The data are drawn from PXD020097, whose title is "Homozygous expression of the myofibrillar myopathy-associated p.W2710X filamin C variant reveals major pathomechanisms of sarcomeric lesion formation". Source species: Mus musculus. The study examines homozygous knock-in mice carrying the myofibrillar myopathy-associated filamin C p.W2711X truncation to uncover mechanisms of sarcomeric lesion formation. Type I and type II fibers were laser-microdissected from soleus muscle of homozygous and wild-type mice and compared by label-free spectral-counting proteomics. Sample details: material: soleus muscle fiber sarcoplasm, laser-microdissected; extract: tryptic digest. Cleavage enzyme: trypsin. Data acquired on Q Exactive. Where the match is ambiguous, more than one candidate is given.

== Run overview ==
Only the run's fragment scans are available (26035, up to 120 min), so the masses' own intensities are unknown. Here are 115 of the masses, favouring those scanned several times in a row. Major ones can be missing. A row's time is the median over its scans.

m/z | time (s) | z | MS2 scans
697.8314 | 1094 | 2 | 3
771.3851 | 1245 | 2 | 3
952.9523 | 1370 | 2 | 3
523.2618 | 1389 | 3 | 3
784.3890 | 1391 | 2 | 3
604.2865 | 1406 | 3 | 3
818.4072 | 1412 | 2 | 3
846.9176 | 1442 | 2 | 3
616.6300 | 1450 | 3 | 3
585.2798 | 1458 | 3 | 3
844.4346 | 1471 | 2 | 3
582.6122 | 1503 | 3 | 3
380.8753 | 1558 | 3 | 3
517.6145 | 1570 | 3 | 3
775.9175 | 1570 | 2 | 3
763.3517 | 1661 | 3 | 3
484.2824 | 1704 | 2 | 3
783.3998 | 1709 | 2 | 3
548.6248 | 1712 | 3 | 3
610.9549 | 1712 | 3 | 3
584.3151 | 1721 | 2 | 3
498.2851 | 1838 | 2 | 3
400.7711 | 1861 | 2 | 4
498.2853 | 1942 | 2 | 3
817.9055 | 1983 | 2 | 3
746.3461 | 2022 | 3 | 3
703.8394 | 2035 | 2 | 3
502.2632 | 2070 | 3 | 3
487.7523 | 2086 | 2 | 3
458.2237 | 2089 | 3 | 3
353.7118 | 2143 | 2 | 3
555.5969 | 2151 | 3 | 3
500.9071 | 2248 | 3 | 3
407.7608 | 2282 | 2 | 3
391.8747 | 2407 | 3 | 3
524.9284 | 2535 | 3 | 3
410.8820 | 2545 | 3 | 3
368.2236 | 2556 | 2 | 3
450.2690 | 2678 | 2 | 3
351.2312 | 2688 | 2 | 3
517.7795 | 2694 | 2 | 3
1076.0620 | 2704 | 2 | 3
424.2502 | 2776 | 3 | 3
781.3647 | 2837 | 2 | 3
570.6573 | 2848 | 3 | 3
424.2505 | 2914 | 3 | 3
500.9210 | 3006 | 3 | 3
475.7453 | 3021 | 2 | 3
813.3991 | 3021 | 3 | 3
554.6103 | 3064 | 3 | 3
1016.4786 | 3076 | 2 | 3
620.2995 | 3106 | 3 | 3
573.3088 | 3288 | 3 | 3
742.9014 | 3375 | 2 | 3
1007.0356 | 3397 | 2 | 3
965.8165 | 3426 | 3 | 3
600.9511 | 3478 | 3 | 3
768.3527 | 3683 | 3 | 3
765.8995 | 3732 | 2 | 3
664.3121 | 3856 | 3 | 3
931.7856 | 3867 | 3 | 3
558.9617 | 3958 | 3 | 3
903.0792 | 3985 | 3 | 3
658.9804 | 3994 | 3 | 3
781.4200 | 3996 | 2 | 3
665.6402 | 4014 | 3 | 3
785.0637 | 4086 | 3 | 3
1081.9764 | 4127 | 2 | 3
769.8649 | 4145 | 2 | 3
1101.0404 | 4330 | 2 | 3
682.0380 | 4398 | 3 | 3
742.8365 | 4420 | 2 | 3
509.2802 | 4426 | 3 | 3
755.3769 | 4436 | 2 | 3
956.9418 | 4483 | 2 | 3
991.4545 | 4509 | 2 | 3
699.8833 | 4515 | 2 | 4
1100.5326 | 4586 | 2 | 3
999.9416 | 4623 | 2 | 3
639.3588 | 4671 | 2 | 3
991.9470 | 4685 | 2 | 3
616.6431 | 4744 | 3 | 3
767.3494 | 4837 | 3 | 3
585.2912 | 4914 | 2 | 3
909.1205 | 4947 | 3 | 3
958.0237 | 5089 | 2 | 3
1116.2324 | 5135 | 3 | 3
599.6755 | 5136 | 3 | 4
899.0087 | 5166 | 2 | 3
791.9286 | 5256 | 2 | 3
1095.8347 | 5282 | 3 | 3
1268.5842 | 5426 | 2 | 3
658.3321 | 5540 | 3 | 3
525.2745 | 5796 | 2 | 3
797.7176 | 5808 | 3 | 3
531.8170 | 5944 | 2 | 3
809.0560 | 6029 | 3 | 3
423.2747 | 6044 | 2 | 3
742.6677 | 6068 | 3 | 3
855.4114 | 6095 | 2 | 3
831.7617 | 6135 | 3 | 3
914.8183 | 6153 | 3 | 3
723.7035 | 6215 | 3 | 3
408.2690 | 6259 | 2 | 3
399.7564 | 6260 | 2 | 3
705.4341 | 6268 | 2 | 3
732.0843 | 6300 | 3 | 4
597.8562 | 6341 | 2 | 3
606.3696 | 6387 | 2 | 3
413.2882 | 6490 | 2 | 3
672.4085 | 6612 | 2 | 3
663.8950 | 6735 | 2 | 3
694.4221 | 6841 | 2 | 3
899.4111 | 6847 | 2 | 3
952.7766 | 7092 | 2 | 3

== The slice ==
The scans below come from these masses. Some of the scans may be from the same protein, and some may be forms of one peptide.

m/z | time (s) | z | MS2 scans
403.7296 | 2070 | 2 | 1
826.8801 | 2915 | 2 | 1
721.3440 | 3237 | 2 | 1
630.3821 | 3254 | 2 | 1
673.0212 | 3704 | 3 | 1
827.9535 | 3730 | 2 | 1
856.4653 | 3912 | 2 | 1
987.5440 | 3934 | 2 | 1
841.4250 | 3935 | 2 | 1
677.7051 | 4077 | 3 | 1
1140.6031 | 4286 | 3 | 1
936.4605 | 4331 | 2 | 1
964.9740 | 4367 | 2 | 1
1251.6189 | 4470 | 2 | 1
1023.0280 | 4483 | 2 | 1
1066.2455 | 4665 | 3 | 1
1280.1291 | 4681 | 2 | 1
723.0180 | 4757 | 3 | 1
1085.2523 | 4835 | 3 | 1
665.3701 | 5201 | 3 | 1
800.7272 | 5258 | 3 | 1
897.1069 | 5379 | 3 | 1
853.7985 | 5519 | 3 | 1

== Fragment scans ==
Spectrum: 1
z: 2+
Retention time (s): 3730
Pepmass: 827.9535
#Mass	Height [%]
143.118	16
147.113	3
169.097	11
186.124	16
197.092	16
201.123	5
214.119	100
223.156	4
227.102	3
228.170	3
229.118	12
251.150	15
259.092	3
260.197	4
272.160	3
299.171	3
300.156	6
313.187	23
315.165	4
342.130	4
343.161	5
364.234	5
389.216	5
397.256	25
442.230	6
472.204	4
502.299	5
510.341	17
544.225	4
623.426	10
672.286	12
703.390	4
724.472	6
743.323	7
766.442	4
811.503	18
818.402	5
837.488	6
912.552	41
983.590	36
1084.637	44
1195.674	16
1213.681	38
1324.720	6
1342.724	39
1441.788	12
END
Ions assigned:
| m/z | ion |
|---|---|
| 147.113 | y1 |
| 260.197 | y2 |
| 397.256 | y3 |
| 510.341 | y4 |
| 623.426 | y5 |
| 724.472 | y6 |
| 811.503 | y7 |
| 912.552 | y8 |
| 983.590 | y9 |
| 1084.637 | y10 |
| 1213.681 | y11 |
| 1342.724 | y12 |
| 1441.788 | y13 |
| 214.119 | b2 |
| 313.187 | b3 |
| 442.230 | b4 |
| 1195.674 | y11-H2O |
| 1324.720 | y12-H2O |
| 197.092 | b2-NH3 |
| 186.124 | a2 |
| 201.123 | VE-CO internal |
| 223.156 | LH-CO internal |
| 229.118 | VE internal |
| 251.150 | LH internal |
| 259.092 | EE internal |
| 343.161 | NVE internal |
| 364.234 | ILH internal |
| 472.204 | NVEE internal |
First choice: VNVEETATSTILHIK [99%]
Source protein: Titin (Ttn, A2ASS6)

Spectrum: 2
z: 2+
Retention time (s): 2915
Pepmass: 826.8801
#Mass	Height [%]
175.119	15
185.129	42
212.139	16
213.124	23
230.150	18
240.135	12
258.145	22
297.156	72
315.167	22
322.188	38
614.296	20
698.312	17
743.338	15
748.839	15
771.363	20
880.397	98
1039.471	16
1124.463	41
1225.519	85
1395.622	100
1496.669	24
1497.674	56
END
Ions assigned:
| m/z | ion |
|---|---|
| 175.119 | y1 |
| 322.188 | y2 |
| 614.296 | y4 |
| 743.338 | y5 |
| 880.397 | y6 |
| 1124.463 | y8 |
| 1225.519 | y9 |
| 1395.622 | y11 |
| 698.312 | y11^2+ |
| 1496.669 | y12 |
| 748.839 | y12^2+ |
| 258.145 | b2 |
| 315.167 | b3 |
| 1039.471 | b9 |
| 240.135 | b2-H2O |
| 297.156 | b3-H2O |
| 230.150 | a2 |
First choice: (cam)-VTGLTEDHEYEFR [85%] / something unlisted [15%]
Source protein: Titin (Ttn, A2ASS6)

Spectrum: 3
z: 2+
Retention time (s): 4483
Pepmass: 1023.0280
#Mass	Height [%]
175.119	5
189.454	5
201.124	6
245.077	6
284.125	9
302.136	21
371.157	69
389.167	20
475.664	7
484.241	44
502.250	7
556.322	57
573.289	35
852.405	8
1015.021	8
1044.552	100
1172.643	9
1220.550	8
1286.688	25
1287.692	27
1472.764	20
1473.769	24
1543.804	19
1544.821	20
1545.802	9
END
Ions assigned:
| m/z | ion |
|---|---|
| 175.119 | y1 |
| 556.322 | y6 |
| 1044.552 | y10 |
| 1172.643 | y11 |
| 1286.688 | y12 |
| 1472.764 | y13 |
| 1543.804 | y14 |
| 302.136 | b3 |
| 389.167 | b4 |
| 502.250 | b5 |
| 573.289 | b6 |
| 284.125 | b3-H2O |
| 371.157 | b4-H2O |
| 484.241 | b5-H2O |
| 201.124 | SL internal |
| 1287.692 | y12 M+1 |
| 1473.769 | y13 M+1 |
First choice: (fo)-SSVSLAWNKPIYDGGAPVR [85%] / something unlisted [15%]
Source protein: Titin (Ttn, A2ASS6)

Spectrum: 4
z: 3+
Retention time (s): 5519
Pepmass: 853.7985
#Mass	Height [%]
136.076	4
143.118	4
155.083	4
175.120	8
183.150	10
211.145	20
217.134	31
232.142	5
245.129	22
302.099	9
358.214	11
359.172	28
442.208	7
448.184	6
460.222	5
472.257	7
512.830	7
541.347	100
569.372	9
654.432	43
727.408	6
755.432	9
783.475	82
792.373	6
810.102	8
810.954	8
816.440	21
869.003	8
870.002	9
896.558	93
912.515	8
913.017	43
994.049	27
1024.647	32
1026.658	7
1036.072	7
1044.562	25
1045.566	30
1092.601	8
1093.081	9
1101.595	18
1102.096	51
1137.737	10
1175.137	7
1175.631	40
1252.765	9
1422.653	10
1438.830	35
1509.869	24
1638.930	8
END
Ions assigned:
| m/z | ion |
|---|---|
| 175.120 | y1 |
| 232.142 | y2 |
| 541.347 | y5 |
| 654.432 | y6 |
| 783.475 | y7 |
| 896.558 | y8 |
| 1024.647 | y9 |
| 512.830 | y9^2+ |
| 1137.737 | y10 |
| 569.372 | y10^2+ |
| 1252.765 | y11 |
| 1438.830 | y13 |
| 1509.869 | y14 |
| 755.432 | y14^2+ |
| 869.003 | y16^2+ |
| 912.515 | y17^2+ |
| 994.049 | y18^2+ |
| 1101.595 | y20^2+ |
| 1175.137 | y21^2+ |
| 211.145 | b2 |
| 358.214 | b3 |
| 472.257 | b4 |
| 1422.653 | b13 |
| 810.954 | y15-NH3^2+ |
| 1093.081 | y20-NH3^2+ |
| 183.150 | a2 |
| 217.134 | PF-CO internal |
| 245.129 | PF internal |
| 302.099 | GED internal |
| 359.172 | PFN internal |
| 460.222 | PFNT internal |
| 136.076 | immonium Y |
First choice: LPFNTYSVQAGEDLKIEIPVIGR [99%]
Source protein: Titin (Ttn, A2ASS6)

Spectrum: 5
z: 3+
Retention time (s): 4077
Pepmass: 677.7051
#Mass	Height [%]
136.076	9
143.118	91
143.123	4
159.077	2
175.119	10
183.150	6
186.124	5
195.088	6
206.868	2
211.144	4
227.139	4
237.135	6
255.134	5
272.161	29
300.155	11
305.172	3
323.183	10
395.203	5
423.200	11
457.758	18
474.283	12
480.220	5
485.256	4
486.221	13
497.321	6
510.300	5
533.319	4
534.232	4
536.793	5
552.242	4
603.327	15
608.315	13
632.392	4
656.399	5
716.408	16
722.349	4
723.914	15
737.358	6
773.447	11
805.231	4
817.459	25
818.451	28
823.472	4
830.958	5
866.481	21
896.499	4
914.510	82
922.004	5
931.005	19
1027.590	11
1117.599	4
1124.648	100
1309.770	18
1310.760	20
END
Ions assigned:
| m/z | ion |
|---|---|
| 175.119 | y1 |
| 474.283 | y3 |
| 603.327 | y4 |
| 716.408 | y5 |
| 817.459 | y6 |
| 914.510 | y7 |
| 457.758 | y7^2+ |
| 1027.590 | y8 |
| 1124.648 | y9 |
| 1309.770 | y11 |
| 723.914 | y12^2+ |
| 773.447 | y13^2+ |
| 830.958 | y14^2+ |
| 866.481 | y15^2+ |
| 931.005 | y16^2+ |
| 300.155 | b2 |
| 486.221 | b4 |
| 722.349 | b6 |
| 1117.599 | b10 |
| 896.499 | y7-H2O |
| 922.004 | y16-H2O^2+ |
| 143.118 | a1 |
| 272.161 | a2 |
| 183.150 | PL-CO internal |
| 186.124 | GK internal |
| 195.088 | HG internal |
| 211.144 | PL internal |
| 237.135 | VH internal |
| 323.183 | HGK internal |
| 423.200 | ADVH internal |
First choice: (cam)-LEADVHGKPLPTIEWLR [90%]
Source protein: Titin (Ttn, A2ASS6)

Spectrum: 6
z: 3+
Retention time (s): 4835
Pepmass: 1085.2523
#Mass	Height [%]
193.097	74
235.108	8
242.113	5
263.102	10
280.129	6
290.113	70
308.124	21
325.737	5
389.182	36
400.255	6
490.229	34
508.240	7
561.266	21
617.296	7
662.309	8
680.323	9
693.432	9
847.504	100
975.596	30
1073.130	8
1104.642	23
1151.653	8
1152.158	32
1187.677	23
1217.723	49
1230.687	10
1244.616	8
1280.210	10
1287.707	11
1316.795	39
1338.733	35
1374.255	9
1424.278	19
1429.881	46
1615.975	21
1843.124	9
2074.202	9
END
Ions assigned:
| m/z | ion |
|---|---|
| 400.255 | y4 |
| 693.432 | y7 |
| 847.504 | y9 |
| 975.596 | y10 |
| 1104.642 | y11 |
| 1217.723 | y12 |
| 1316.795 | y13 |
| 1429.881 | y14 |
| 1615.975 | y16 |
| 1151.653 | y23^2+ |
| 1230.687 | y25^2+ |
| 1287.707 | y26^2+ |
| 1424.278 | y29^2+ |
| 308.124 | b2 |
| 508.240 | b4 |
| 680.323 | b6 |
| 290.113 | b2-H2O |
| 389.182 | b3-H2O |
| 490.229 | b4-H2O |
| 561.266 | b5-H2O |
| 662.309 | b6-H2O |
| 193.097 | a1 |
| 280.129 | a2 |
First choice: (cam)-YSVTATNSAGTATENLSVIVLEKPGPPVGPVK [75%] / something unlisted [25%]
Source protein: Titin (Ttn, A2ASS6), if the peptide is right

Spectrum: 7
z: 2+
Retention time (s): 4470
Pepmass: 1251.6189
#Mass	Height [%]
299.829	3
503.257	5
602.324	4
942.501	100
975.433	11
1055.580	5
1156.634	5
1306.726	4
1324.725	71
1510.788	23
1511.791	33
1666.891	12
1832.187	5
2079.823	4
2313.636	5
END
Ions assigned:
| m/z | ion |
|---|---|
| 503.257 | y4 |
| 602.324 | y5 |
| 942.501 | y9 |
| 1055.580 | y10 |
| 1156.634 | y11 |
| 1324.725 | y13 |
| 1510.788 | y15 |
| 1666.891 | y17 |
| 975.433 | b9-NH3 |
| 1511.791 | y15 M+1 |
First choice: IC(cam)AFNTEGVGEPATIPGSVVAQER [90%]
Source protein: Titin (Ttn, A2ASS6)

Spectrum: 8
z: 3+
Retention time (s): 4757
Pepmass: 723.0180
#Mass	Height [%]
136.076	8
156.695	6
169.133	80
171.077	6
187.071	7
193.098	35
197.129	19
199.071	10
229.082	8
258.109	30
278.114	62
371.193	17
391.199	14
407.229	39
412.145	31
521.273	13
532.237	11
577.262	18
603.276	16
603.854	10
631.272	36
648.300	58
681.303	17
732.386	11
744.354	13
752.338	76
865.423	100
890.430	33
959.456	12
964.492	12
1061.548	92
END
Ions assigned:
| m/z | ion |
|---|---|
| 407.229 | y3 |
| 521.273 | y4 |
| 681.303 | y5 |
| 752.338 | y6 |
| 865.423 | y7 |
| 964.492 | y8 |
| 1061.548 | y9 |
| 278.114 | b2 |
| 391.199 | b3 |
| 577.262 | b5 |
| 648.300 | b6 |
| 890.430 | b8 |
| 959.456 | b9-H2O |
| 193.098 | a1 |
| 169.133 | PV-CO internal |
| 187.071 | GE internal |
| 197.129 | PV internal |
| 258.109 | GEA internal |
| 371.193 | IGEA internal |
| 136.076 | immonium Y |
First choice: (cam)-YGIGEALESEPVIAC(cam)NPYK [70%] / something unlisted [30%]
Source protein: Titin (Ttn, A2ASS6), if the peptide is right

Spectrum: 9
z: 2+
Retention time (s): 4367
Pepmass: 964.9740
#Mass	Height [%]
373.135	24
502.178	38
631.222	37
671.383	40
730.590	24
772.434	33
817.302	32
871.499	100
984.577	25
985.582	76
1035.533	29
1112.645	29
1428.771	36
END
Ions assigned:
| m/z | ion |
|---|---|
| 671.383 | y6 |
| 772.434 | y7 |
| 871.499 | y8 |
| 984.577 | y9 |
| 1112.645 | y10 |
| 373.135 | b3 |
| 502.178 | b4 |
| 631.222 | b5 |
| 817.302 | b6 |
First choice: (cam)-ADEEEWQIVTPQTGLR [75%] / something unlisted [25%]
Source protein: Titin (Ttn, A2ASS6), if the peptide is right

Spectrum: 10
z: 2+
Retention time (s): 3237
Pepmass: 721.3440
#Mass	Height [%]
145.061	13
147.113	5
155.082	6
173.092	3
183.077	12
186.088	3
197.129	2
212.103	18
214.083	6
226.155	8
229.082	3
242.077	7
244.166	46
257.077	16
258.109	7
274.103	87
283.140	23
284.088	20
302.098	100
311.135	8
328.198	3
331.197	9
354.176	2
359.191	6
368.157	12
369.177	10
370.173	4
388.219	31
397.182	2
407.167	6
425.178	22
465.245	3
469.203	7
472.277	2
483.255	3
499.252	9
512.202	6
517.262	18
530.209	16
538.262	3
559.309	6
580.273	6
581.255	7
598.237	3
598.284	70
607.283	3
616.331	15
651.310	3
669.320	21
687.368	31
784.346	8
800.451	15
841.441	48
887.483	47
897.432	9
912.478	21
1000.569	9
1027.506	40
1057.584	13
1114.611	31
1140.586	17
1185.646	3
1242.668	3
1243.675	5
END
Ions assigned:
| m/z | ion |
|---|---|
| 147.113 | y1 |
| 244.166 | y2 |
| 359.191 | y3 |
| 472.277 | y4 |
| 559.309 | y5 |
| 841.441 | y8 |
| 912.478 | y9 |
| 1027.506 | y10 |
| 1140.586 | y11 |
| 302.098 | b2 |
| 530.209 | b4 |
| 226.155 | y2-H2O |
| 284.088 | b2-H2O |
| 512.202 | b4-H2O |
| 145.061 | a1 |
| 274.103 | a2 |
| 186.088 | NA internal |
| 212.103 | PN internal |
| 283.140 | APN internal |
| 354.176 | APNA internal |
| 370.173 | PNAS internal |
| 483.255 | PNASL internal |
| 598.284 | PNASLD internal |
First choice: (cam)-DEIDAPNASLDPK [30%] / DE(cam)IDAPNASLDPK [25%] / D(cam)EIDAPNASLDPK [15%] / something unlisted [30%]
Localization is not certain.
Source protein: Titin (Ttn, A2ASS6), if the peptide is right

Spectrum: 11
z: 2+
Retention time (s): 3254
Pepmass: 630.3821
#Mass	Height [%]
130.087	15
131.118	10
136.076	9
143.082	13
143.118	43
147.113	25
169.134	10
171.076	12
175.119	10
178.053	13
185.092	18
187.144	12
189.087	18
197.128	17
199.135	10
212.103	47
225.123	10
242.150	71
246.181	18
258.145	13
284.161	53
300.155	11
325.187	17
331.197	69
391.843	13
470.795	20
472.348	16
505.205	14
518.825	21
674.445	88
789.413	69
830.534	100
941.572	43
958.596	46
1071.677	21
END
Ions assigned:
| m/z | ion |
|---|---|
| 147.113 | y1 |
| 246.181 | y2 |
| 472.348 | y4 |
| 674.445 | y6 |
| 830.534 | y7 |
| 958.596 | y8 |
| 1071.677 | y9 |
| 189.087 | b2 |
| 130.087 | y1-NH3 |
| 941.572 | y8-NH3 |
| 470.795 | y8-H2O^2+ |
| 171.076 | b2-H2O |
| 284.161 | b3-H2O |
| 242.150 | LQ internal |
| 258.145 | K(fo)T internal |
First choice: STLQK(fo)TTLIVK [90%]
Source protein: Titin (Ttn, A2ASS6)

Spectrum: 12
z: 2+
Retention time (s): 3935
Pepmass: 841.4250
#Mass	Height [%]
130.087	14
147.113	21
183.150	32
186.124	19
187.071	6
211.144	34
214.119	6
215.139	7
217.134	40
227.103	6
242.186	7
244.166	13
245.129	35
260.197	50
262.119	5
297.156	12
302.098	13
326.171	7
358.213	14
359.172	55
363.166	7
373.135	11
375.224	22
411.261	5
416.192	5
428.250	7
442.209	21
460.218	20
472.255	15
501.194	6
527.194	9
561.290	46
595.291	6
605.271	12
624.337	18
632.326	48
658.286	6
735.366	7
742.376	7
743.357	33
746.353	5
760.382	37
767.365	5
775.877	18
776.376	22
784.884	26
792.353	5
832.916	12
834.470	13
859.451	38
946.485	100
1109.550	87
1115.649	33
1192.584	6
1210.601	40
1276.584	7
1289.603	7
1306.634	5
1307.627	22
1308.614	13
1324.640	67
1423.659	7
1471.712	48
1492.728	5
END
Against scan 4, the neutral mass is about 877.54 Da lighter. Recurring here: that scan's b2, b3 and b4. Shifted by that mass: that scan's y9 to 147.113 (y1 here), y10 to 260.197 (y2 here), y11 to 375.224 (y3 here), y13 to 561.290 (y5 here), y14 to 632.326 (y6 here).
Ions assigned:
| m/z | ion |
|---|---|
| 147.113 | y1 |
| 260.197 | y2 |
| 375.224 | y3 |
| 561.290 | y5 |
| 632.326 | y6 |
| 760.382 | y7 |
| 859.451 | y8 |
| 946.485 | y9 |
| 1109.550 | y10 |
| 1210.601 | y11 |
| 1324.640 | y12 |
| 1471.712 | y13 |
| 784.884 | y14^2+ |
| 211.144 | b2 |
| 358.213 | b3 |
| 472.255 | b4 |
| 1307.627 | b12 |
| 130.087 | y1-NH3 |
| 242.186 | y2-H2O |
| 742.376 | y7-H2O |
| 743.357 | y7-NH3 |
| 1192.584 | y11-H2O |
| 1306.634 | y12-H2O |
| 775.877 | y14-H2O^2+ |
| 776.376 | y14-NH3^2+ |
| 183.150 | a2 |
| 832.916 | p-NH3^2+ |
| 187.071 | GE internal |
| 217.134 | PF-CO internal |
| 245.129 | PF internal |
| 262.119 | FN internal |
| 302.098 | GED internal |
| 359.172 | PFN internal |
| 363.166 | FNT internal |
| 373.135 | AGED internal |
| 460.218 | PFNT internal |
First choice: LPFNTYSVQAGEDLK [99%]
Source protein: Titin (Ttn, A2ASS6)

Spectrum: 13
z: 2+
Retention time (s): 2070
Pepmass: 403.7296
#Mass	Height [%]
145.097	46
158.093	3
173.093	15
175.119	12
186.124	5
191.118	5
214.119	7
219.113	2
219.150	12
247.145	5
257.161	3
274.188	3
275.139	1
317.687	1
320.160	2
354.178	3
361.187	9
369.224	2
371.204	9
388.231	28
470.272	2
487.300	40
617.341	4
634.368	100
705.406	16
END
Ions assigned:
| m/z | ion |
|---|---|
| 175.119 | y1 |
| 274.188 | y2 |
| 388.231 | y3 |
| 487.300 | y4 |
| 634.368 | y5 |
| 317.687 | y5^2+ |
| 705.406 | y6 |
| 173.093 | b2 |
| 320.160 | b3 |
| 158.093 | y1-NH3 |
| 257.161 | y2-NH3 |
| 371.204 | y3-NH3 |
| 470.272 | y4-NH3 |
| 617.341 | y5-NH3 |
| 145.097 | a2 |
| 186.124 | VN-CO internal |
| 191.118 | AF-CO internal |
| 214.119 | VN internal |
| 219.113 | AF internal |
| 219.150 | FV-CO internal |
| 247.145 | FV internal |
| 361.187 | FVN internal |
First choice: TAFVNVR [99%]
Source protein: Titin (Ttn, A2ASS6)

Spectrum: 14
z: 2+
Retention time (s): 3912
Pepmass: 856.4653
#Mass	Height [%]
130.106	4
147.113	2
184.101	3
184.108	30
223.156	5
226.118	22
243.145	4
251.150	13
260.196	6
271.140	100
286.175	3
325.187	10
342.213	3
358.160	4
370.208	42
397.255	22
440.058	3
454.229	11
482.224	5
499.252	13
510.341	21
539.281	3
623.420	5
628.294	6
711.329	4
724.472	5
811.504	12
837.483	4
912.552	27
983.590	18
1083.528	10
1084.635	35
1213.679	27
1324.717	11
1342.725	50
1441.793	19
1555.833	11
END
Relative to scan 1, the neutral mass is about 57.02 Da heavier. Recurring here: scan 1's y6, y7, y8, y9, y10, y11, y12 and y13. Shifted by that mass: that scan's b2 to 271.140, b3 to 370.208, b4 to 499.252.
Ions assigned:
| m/z | ion |
|---|---|
| 147.113 | y1 |
| 260.196 | y2 |
| 397.255 | y3 |
| 510.341 | y4 |
| 623.420 | y5 |
| 724.472 | y6 |
| 811.504 | y7 |
| 912.552 | y8 |
| 983.590 | y9 |
| 1084.635 | y10 |
| 1213.679 | y11 |
| 1342.725 | y12 |
| 1441.793 | y13 |
| 1555.833 | y14 |
| 271.140 | b2 |
| 370.208 | b3 |
| 499.252 | b4 |
| 628.294 | b5 |
| 1324.717 | y12-H2O |
| 482.224 | b4-NH3 |
| 711.329 | b6-H2O |
| 243.145 | a2 |
| 342.213 | a3 |
| 223.156 | LH-CO internal |
| 251.150 | LH internal |
| 358.160 | VEE internal |
First choice: (cam)-VNVEETATSTILHIK [90%]
Source protein: Titin (Ttn, A2ASS6)

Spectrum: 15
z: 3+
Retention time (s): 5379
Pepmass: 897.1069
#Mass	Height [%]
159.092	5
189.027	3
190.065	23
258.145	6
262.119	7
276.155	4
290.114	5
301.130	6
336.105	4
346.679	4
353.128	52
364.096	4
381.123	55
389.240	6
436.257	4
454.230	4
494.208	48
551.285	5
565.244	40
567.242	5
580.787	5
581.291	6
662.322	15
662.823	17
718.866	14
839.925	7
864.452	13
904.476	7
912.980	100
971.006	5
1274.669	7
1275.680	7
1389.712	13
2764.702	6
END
Ions assigned:
| m/z | ion |
|---|---|
| 276.155 | y2 |
| 389.240 | y3 |
| 1274.669 | y12 |
| 1389.712 | y13 |
| 864.452 | y16^2+ |
| 912.980 | y17^2+ |
| 381.123 | b2 |
| 494.208 | b3 |
| 565.244 | b4 |
| 258.145 | y2-H2O |
| 904.476 | y17-NH3^2+ |
| 190.065 | a1 |
| 353.128 | a2 |
| 301.130 | WN internal |
| 436.257 | PPLQ internal |
| 454.230 | PLQD internal |
| 551.285 | PPLQD internal |
| 159.092 | immonium W |
| 1275.680 | y12 M+1 |
First choice: (cam)-C(cam)YLAWNPPLQDGGASISHYIIEK [40%] / something unlisted [60%]
Source protein: Titin (Ttn, A2ASS6), if the peptide is right

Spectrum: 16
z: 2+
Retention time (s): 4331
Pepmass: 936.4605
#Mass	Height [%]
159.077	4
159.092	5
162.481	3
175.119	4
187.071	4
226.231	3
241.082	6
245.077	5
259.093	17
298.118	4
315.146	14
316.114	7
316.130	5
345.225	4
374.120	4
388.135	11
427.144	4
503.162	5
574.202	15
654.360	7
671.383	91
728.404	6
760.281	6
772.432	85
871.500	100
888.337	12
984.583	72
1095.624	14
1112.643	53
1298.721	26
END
Ions assigned:
| m/z | ion |
|---|---|
| 175.119 | y1 |
| 345.225 | y3 |
| 671.383 | y6 |
| 772.432 | y7 |
| 871.500 | y8 |
| 984.583 | y9 |
| 1112.643 | y10 |
| 1298.721 | y11 |
| 187.071 | b2 |
| 316.114 | b3 |
| 574.202 | b5 |
| 760.281 | b6 |
| 888.337 | b7 |
| 654.360 | y6-NH3 |
| 1095.624 | y10-NH3 |
| 427.144 | b4-H2O |
| 159.077 | a2 |
| 241.082 | EE-H2O internal |
| 245.077 | DE internal |
| 259.093 | EE internal |
| 298.118 | EW-H2O internal |
| 315.146 | WQ internal |
| 316.130 | EW internal |
| 374.120 | DEE internal |
| 388.135 | EEE internal |
| 503.162 | DEEE internal |
| 159.092 | immonium W |
First choice: ADEEEWQIVTPQTGLR [99%]
Source protein: Titin (Ttn, A2ASS6)

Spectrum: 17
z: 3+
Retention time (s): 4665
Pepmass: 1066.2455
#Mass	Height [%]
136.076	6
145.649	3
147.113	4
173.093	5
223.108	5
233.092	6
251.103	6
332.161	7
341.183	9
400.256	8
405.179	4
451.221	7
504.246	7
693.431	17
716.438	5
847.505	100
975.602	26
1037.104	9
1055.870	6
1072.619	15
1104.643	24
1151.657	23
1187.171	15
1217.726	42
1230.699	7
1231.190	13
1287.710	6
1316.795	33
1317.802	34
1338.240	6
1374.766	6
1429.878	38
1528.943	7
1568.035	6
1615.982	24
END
Ions assigned:
| m/z | ion |
|---|---|
| 147.113 | y1 |
| 400.256 | y4 |
| 693.431 | y7 |
| 847.505 | y9 |
| 975.602 | y10 |
| 1104.643 | y11 |
| 1217.726 | y12 |
| 1316.795 | y13 |
| 1429.878 | y14 |
| 1528.943 | y15 |
| 1615.982 | y16 |
| 1037.104 | y20^2+ |
| 1072.619 | y21^2+ |
| 1151.657 | y23^2+ |
| 1187.171 | y24^2+ |
| 1230.699 | y25^2+ |
| 1287.710 | y26^2+ |
| 1338.240 | y27^2+ |
| 251.103 | b2 |
| 451.221 | b4 |
| 233.092 | b2-H2O |
| 332.161 | b3-H2O |
| 504.246 | b5-H2O |
| 223.108 | a2 |
| 173.093 | TA internal |
| 136.076 | immonium Y |
| 1317.802 | y13 M+1 |
First choice: YSVTATNSAGTATENLSVIVLEKPGPPVGPVK [99%]
Source protein: Titin (Ttn, A2ASS6)

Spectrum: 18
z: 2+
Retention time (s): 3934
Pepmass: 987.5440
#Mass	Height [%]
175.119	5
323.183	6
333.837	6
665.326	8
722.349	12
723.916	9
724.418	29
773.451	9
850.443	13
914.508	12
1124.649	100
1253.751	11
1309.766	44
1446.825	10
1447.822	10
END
Against scan 5, this peptide measures about 57.02 Da lighter. Shared peaks include scan 5's y1, y7, y9, y11, y12^2+ and y13^2+. Moved by the same mass: scan 5's b6 to 665.326.
Ions assigned:
| m/z | ion |
|---|---|
| 175.119 | y1 |
| 914.508 | y7 |
| 1124.649 | y9 |
| 1309.766 | y11 |
| 1446.825 | y12 |
| 723.916 | y12^2+ |
| 773.451 | y13^2+ |
| 665.326 | b6 |
| 722.349 | b7 |
| 850.443 | b8 |
| 323.183 | HGK internal |
| 1447.822 | y12 M+1 |
First choice: LEADVHGKPLPTIEWLR [90%]
Source protein: Titin (Ttn, A2ASS6)

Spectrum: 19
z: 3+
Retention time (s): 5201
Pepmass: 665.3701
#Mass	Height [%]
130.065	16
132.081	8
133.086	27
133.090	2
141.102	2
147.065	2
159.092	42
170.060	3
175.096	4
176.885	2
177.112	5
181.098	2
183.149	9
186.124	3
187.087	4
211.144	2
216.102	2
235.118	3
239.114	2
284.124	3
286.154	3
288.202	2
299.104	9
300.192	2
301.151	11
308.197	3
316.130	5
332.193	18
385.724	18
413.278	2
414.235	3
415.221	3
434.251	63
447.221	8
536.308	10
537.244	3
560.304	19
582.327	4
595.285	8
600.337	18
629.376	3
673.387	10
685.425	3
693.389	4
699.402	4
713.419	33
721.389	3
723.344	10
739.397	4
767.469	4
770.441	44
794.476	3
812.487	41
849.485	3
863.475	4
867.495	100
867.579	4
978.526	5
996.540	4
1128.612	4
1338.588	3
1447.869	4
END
Ions assigned:
| m/z | ion |
|---|---|
| 332.193 | y4 |
| 447.221 | y5 |
| 560.304 | y6 |
| 673.387 | y7 |
| 770.441 | y8 |
| 385.724 | y8^2+ |
| 867.495 | y9 |
| 434.251 | y9^2+ |
| 996.540 | y10 |
| 536.308 | y15^3+ |
| 186.124 | b1 |
| 301.151 | b2 |
| 600.337 | b5 |
| 713.419 | b6 |
| 812.487 | b7 |
| 849.485 | y9-H2O |
| 978.526 | y10-H2O |
| 284.124 | b2-NH3 |
| 582.327 | b5-H2O |
| 794.476 | b7-H2O |
| 685.425 | a6 |
| 183.149 | PI-CO internal |
| 211.144 | PI internal |
| 286.154 | VW internal |
| 300.192 | SVL internal |
| 308.197 | PPI internal |
| 316.130 | WE internal |
| 413.278 | SVLL internal |
| 415.221 | DSVL internal |
| 159.092 | immonium W |
First choice: (cam)-KDSVLLVWEPPIIDGGAK [85%] / something unlisted [15%]
Source protein: Titin (Ttn, A2ASS6)

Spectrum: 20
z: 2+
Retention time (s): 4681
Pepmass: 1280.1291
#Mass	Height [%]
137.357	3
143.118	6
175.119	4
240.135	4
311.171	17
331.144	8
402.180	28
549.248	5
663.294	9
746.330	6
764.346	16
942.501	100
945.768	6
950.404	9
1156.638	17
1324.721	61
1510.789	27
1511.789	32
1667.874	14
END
Ions assigned:
| m/z | ion |
|---|---|
| 175.119 | y1 |
| 942.501 | y9 |
| 1156.638 | y11 |
| 1324.721 | y13 |
| 1510.789 | y15 |
| 331.144 | b2 |
| 402.180 | b3 |
| 549.248 | b4 |
| 663.294 | b5 |
| 764.346 | b6 |
| 950.404 | b8 |
| 746.330 | b6-H2O |
| 143.118 | a1 |
| 1511.789 | y15 M+1 |
First choice: (cam)-IC(cam)AFNTEGVGEPATIPGSVVAQER [40%] / something unlisted [60%]
Source protein: Titin (Ttn, A2ASS6), if the peptide is right

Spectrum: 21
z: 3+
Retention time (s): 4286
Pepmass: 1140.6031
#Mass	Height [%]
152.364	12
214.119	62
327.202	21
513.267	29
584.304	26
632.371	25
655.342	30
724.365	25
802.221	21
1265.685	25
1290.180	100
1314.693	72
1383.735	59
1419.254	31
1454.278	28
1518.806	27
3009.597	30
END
Ions assigned:
| m/z | ion |
|---|---|
| 632.371 | y5 |
| 1314.693 | y11 |
| 1290.180 | y23^2+ |
| 1454.278 | y27^2+ |
| 1518.806 | y28^2+ |
| 214.119 | b2 |
| 327.202 | b3 |
| 513.267 | b5 |
| 584.304 | b6 |
| 655.342 | b7 |
| 724.365 | b8-H2O |
First choice: (cam)-VGLGEAASVPGTVKPEDKLEAPELDLDSELRK [40%] / something unlisted [60%]
Source protein: Titin (Ttn, A2ASS6), if the peptide is right

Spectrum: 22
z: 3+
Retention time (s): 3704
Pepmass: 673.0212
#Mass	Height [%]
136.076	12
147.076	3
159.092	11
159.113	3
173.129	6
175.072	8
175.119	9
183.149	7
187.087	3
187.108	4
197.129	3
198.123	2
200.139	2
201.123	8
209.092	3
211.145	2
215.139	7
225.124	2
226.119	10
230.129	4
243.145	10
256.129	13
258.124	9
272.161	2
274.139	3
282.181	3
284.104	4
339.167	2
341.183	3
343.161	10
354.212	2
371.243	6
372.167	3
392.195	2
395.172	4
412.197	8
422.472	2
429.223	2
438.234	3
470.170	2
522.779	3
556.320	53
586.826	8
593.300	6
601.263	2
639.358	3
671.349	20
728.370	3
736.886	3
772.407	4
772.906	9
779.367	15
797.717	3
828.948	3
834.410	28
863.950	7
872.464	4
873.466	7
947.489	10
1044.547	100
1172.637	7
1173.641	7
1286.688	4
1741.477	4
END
Against scan 3, this peptide measures about 28.00 Da lighter. The peaks in common include that scan's y1, y6, y10, y11 and y12. Moved by the same mass: scan 3's b3 to 274.139.
Ions assigned:
| m/z | ion |
|---|---|
| 175.119 | y1 |
| 371.243 | y3 |
| 556.320 | y6 |
| 671.349 | y7 |
| 834.410 | y8 |
| 947.489 | y9 |
| 1044.547 | y10 |
| 522.779 | y10^2+ |
| 1172.637 | y11 |
| 586.826 | y11^2+ |
| 1286.688 | y12 |
| 736.886 | y13^2+ |
| 772.407 | y14^2+ |
| 828.948 | y15^2+ |
| 872.464 | y16^2+ |
| 175.072 | b2 |
| 274.139 | b3 |
| 354.212 | y3-NH3 |
| 728.370 | y13-NH3^2+ |
| 863.950 | y16-NH3^2+ |
| 256.129 | b3-H2O |
| 343.161 | b4-H2O |
| 147.076 | a2 |
| 159.113 | SV-CO internal |
| 173.129 | SL-CO internal |
| 183.149 | PI-CO internal |
| 187.108 | SV internal |
| 197.129 | PV internal |
| 201.123 | SL internal |
| 211.145 | PI internal |
| 226.119 | GAP internal |
| 230.129 | AW-CO internal |
| 243.145 | NK internal |
| 258.124 | AW internal |
| 272.161 | SLA internal |
| 372.167 | AWN internal |
| 429.223 | WNK internal |
| 136.076 | immonium Y |
| 159.092 | immonium W |
| 1173.641 | y11 M+1 |
First choice: SSVSLAWNKPIYDGGAPVR [99%]
Source protein: Titin (Ttn, A2ASS6)

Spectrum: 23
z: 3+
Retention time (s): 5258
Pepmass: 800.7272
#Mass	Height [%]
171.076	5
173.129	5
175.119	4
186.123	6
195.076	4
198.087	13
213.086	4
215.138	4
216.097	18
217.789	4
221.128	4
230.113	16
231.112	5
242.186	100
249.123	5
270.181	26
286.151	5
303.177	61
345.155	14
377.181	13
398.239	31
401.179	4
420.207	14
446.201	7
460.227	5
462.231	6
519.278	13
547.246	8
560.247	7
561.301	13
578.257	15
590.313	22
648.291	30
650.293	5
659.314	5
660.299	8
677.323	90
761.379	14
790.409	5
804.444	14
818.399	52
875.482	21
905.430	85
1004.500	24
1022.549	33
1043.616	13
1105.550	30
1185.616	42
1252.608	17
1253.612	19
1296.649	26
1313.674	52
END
Ions assigned:
| m/z | ion |
|---|---|
| 175.119 | y1 |
| 303.177 | y2 |
| 547.246 | y4 |
| 648.291 | y5 |
| 761.379 | y6 |
| 818.399 | y7 |
| 905.430 | y8 |
| 1004.500 | y9 |
| 1105.550 | y10 |
| 1252.608 | y11 |
| 216.097 | b2 |
| 578.257 | b5 |
| 677.323 | b6 |
| 790.409 | b7 |
| 286.151 | y2-NH3 |
| 401.179 | y3-NH3 |
| 198.087 | b2-H2O |
| 345.155 | b3-H2O |
| 446.201 | b4-H2O |
| 560.247 | b5-H2O |
| 659.314 | b6-H2O |
| 660.299 | b6-NH3 |
| 215.138 | LT internal |
| 221.128 | FT-CO internal |
| 230.113 | TQ internal |
| 231.112 | FT-H2O internal |
| 249.123 | FT internal |
| 377.181 | TQF internal |
| 462.231 | FTNV internal |
| 1253.612 | y11 M+1 |
First choice: (cam)-ASFTNVIETQFTVSGLTEDQR [70%] / something unlisted [30%]
Source protein: Titin (Ttn, A2ASS6), if the peptide is right

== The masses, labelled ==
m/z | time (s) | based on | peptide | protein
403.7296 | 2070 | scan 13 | TAFVNVR | Ttn
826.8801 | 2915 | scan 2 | (cam)-VTGLTEDHEYEFR | Ttn
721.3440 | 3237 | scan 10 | (cam)-DEIDAPNASLDPK (only a guess) | Ttn, if the peptide is right
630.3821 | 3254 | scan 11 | STLQK(fo)TTLIVK | Ttn
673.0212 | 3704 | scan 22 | SSVSLAWNKPIYDGGAPVR | Ttn
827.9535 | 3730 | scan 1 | VNVEETATSTILHIK | Ttn
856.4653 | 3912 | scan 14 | (cam)-VNVEETATSTILHIK | Ttn
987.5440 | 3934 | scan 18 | LEADVHGKPLPTIEWLR | Ttn
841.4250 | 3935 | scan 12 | LPFNTYSVQAGEDLK | Ttn
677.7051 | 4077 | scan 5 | (cam)-LEADVHGKPLPTIEWLR | Ttn
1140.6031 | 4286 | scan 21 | (cam)-VGLGEAASVPGTVKPEDKLEAPELDLDSELRK (only a guess) | Ttn, if the peptide is right
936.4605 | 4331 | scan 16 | ADEEEWQIVTPQTGLR | Ttn
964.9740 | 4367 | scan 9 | (cam)-ADEEEWQIVTPQTGLR (uncertain) | Ttn, if the peptide is right
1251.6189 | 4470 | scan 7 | IC(cam)AFNTEGVGEPATIPGSVVAQER | Ttn
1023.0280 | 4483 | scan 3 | (fo)-SSVSLAWNKPIYDGGAPVR | Ttn
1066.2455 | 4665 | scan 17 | YSVTATNSAGTATENLSVIVLEKPGPPVGPVK | Ttn
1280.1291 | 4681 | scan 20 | (cam)-IC(cam)AFNTEGVGEPATIPGSVVAQER (only a guess) | Ttn, if the peptide is right
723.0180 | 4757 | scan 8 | (cam)-YGIGEALESEPVIAC(cam)NPYK (uncertain) | Ttn, if the peptide is right
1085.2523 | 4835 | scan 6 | (cam)-YSVTATNSAGTATENLSVIVLEKPGPPVGPVK (uncertain) | Ttn, if the peptide is right
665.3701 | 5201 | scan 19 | (cam)-KDSVLLVWEPPIIDGGAK | Ttn
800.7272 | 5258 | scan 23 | (cam)-ASFTNVIETQFTVSGLTEDQR (uncertain) | Ttn, if the peptide is right
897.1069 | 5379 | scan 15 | (cam)-C(cam)YLAWNPPLQDGGASISHYIIEK (only a guess) | Ttn, if the peptide is right
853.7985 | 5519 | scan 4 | LPFNTYSVQAGEDLKIEIPVIGR | Ttn

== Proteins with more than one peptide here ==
- Scans 1, 2, 3, 4, 5, 7, 11, 12, 13, 14, 16, 17, 18, 19 and 22: 12 peptides of Titin (Ttn, A2ASS6). These scans cover residues 25434-25450, 25669-25681, 25750-25765, 25918-25935, 26105-26127, 26147-26161, 26171-26202, 26548-26558, 26806-26824, 26867-26890 and 26977-26983 of its 35213 residues. Scans 6, 8, 9, 10, 15, 20, 21 and 23 may belong here too.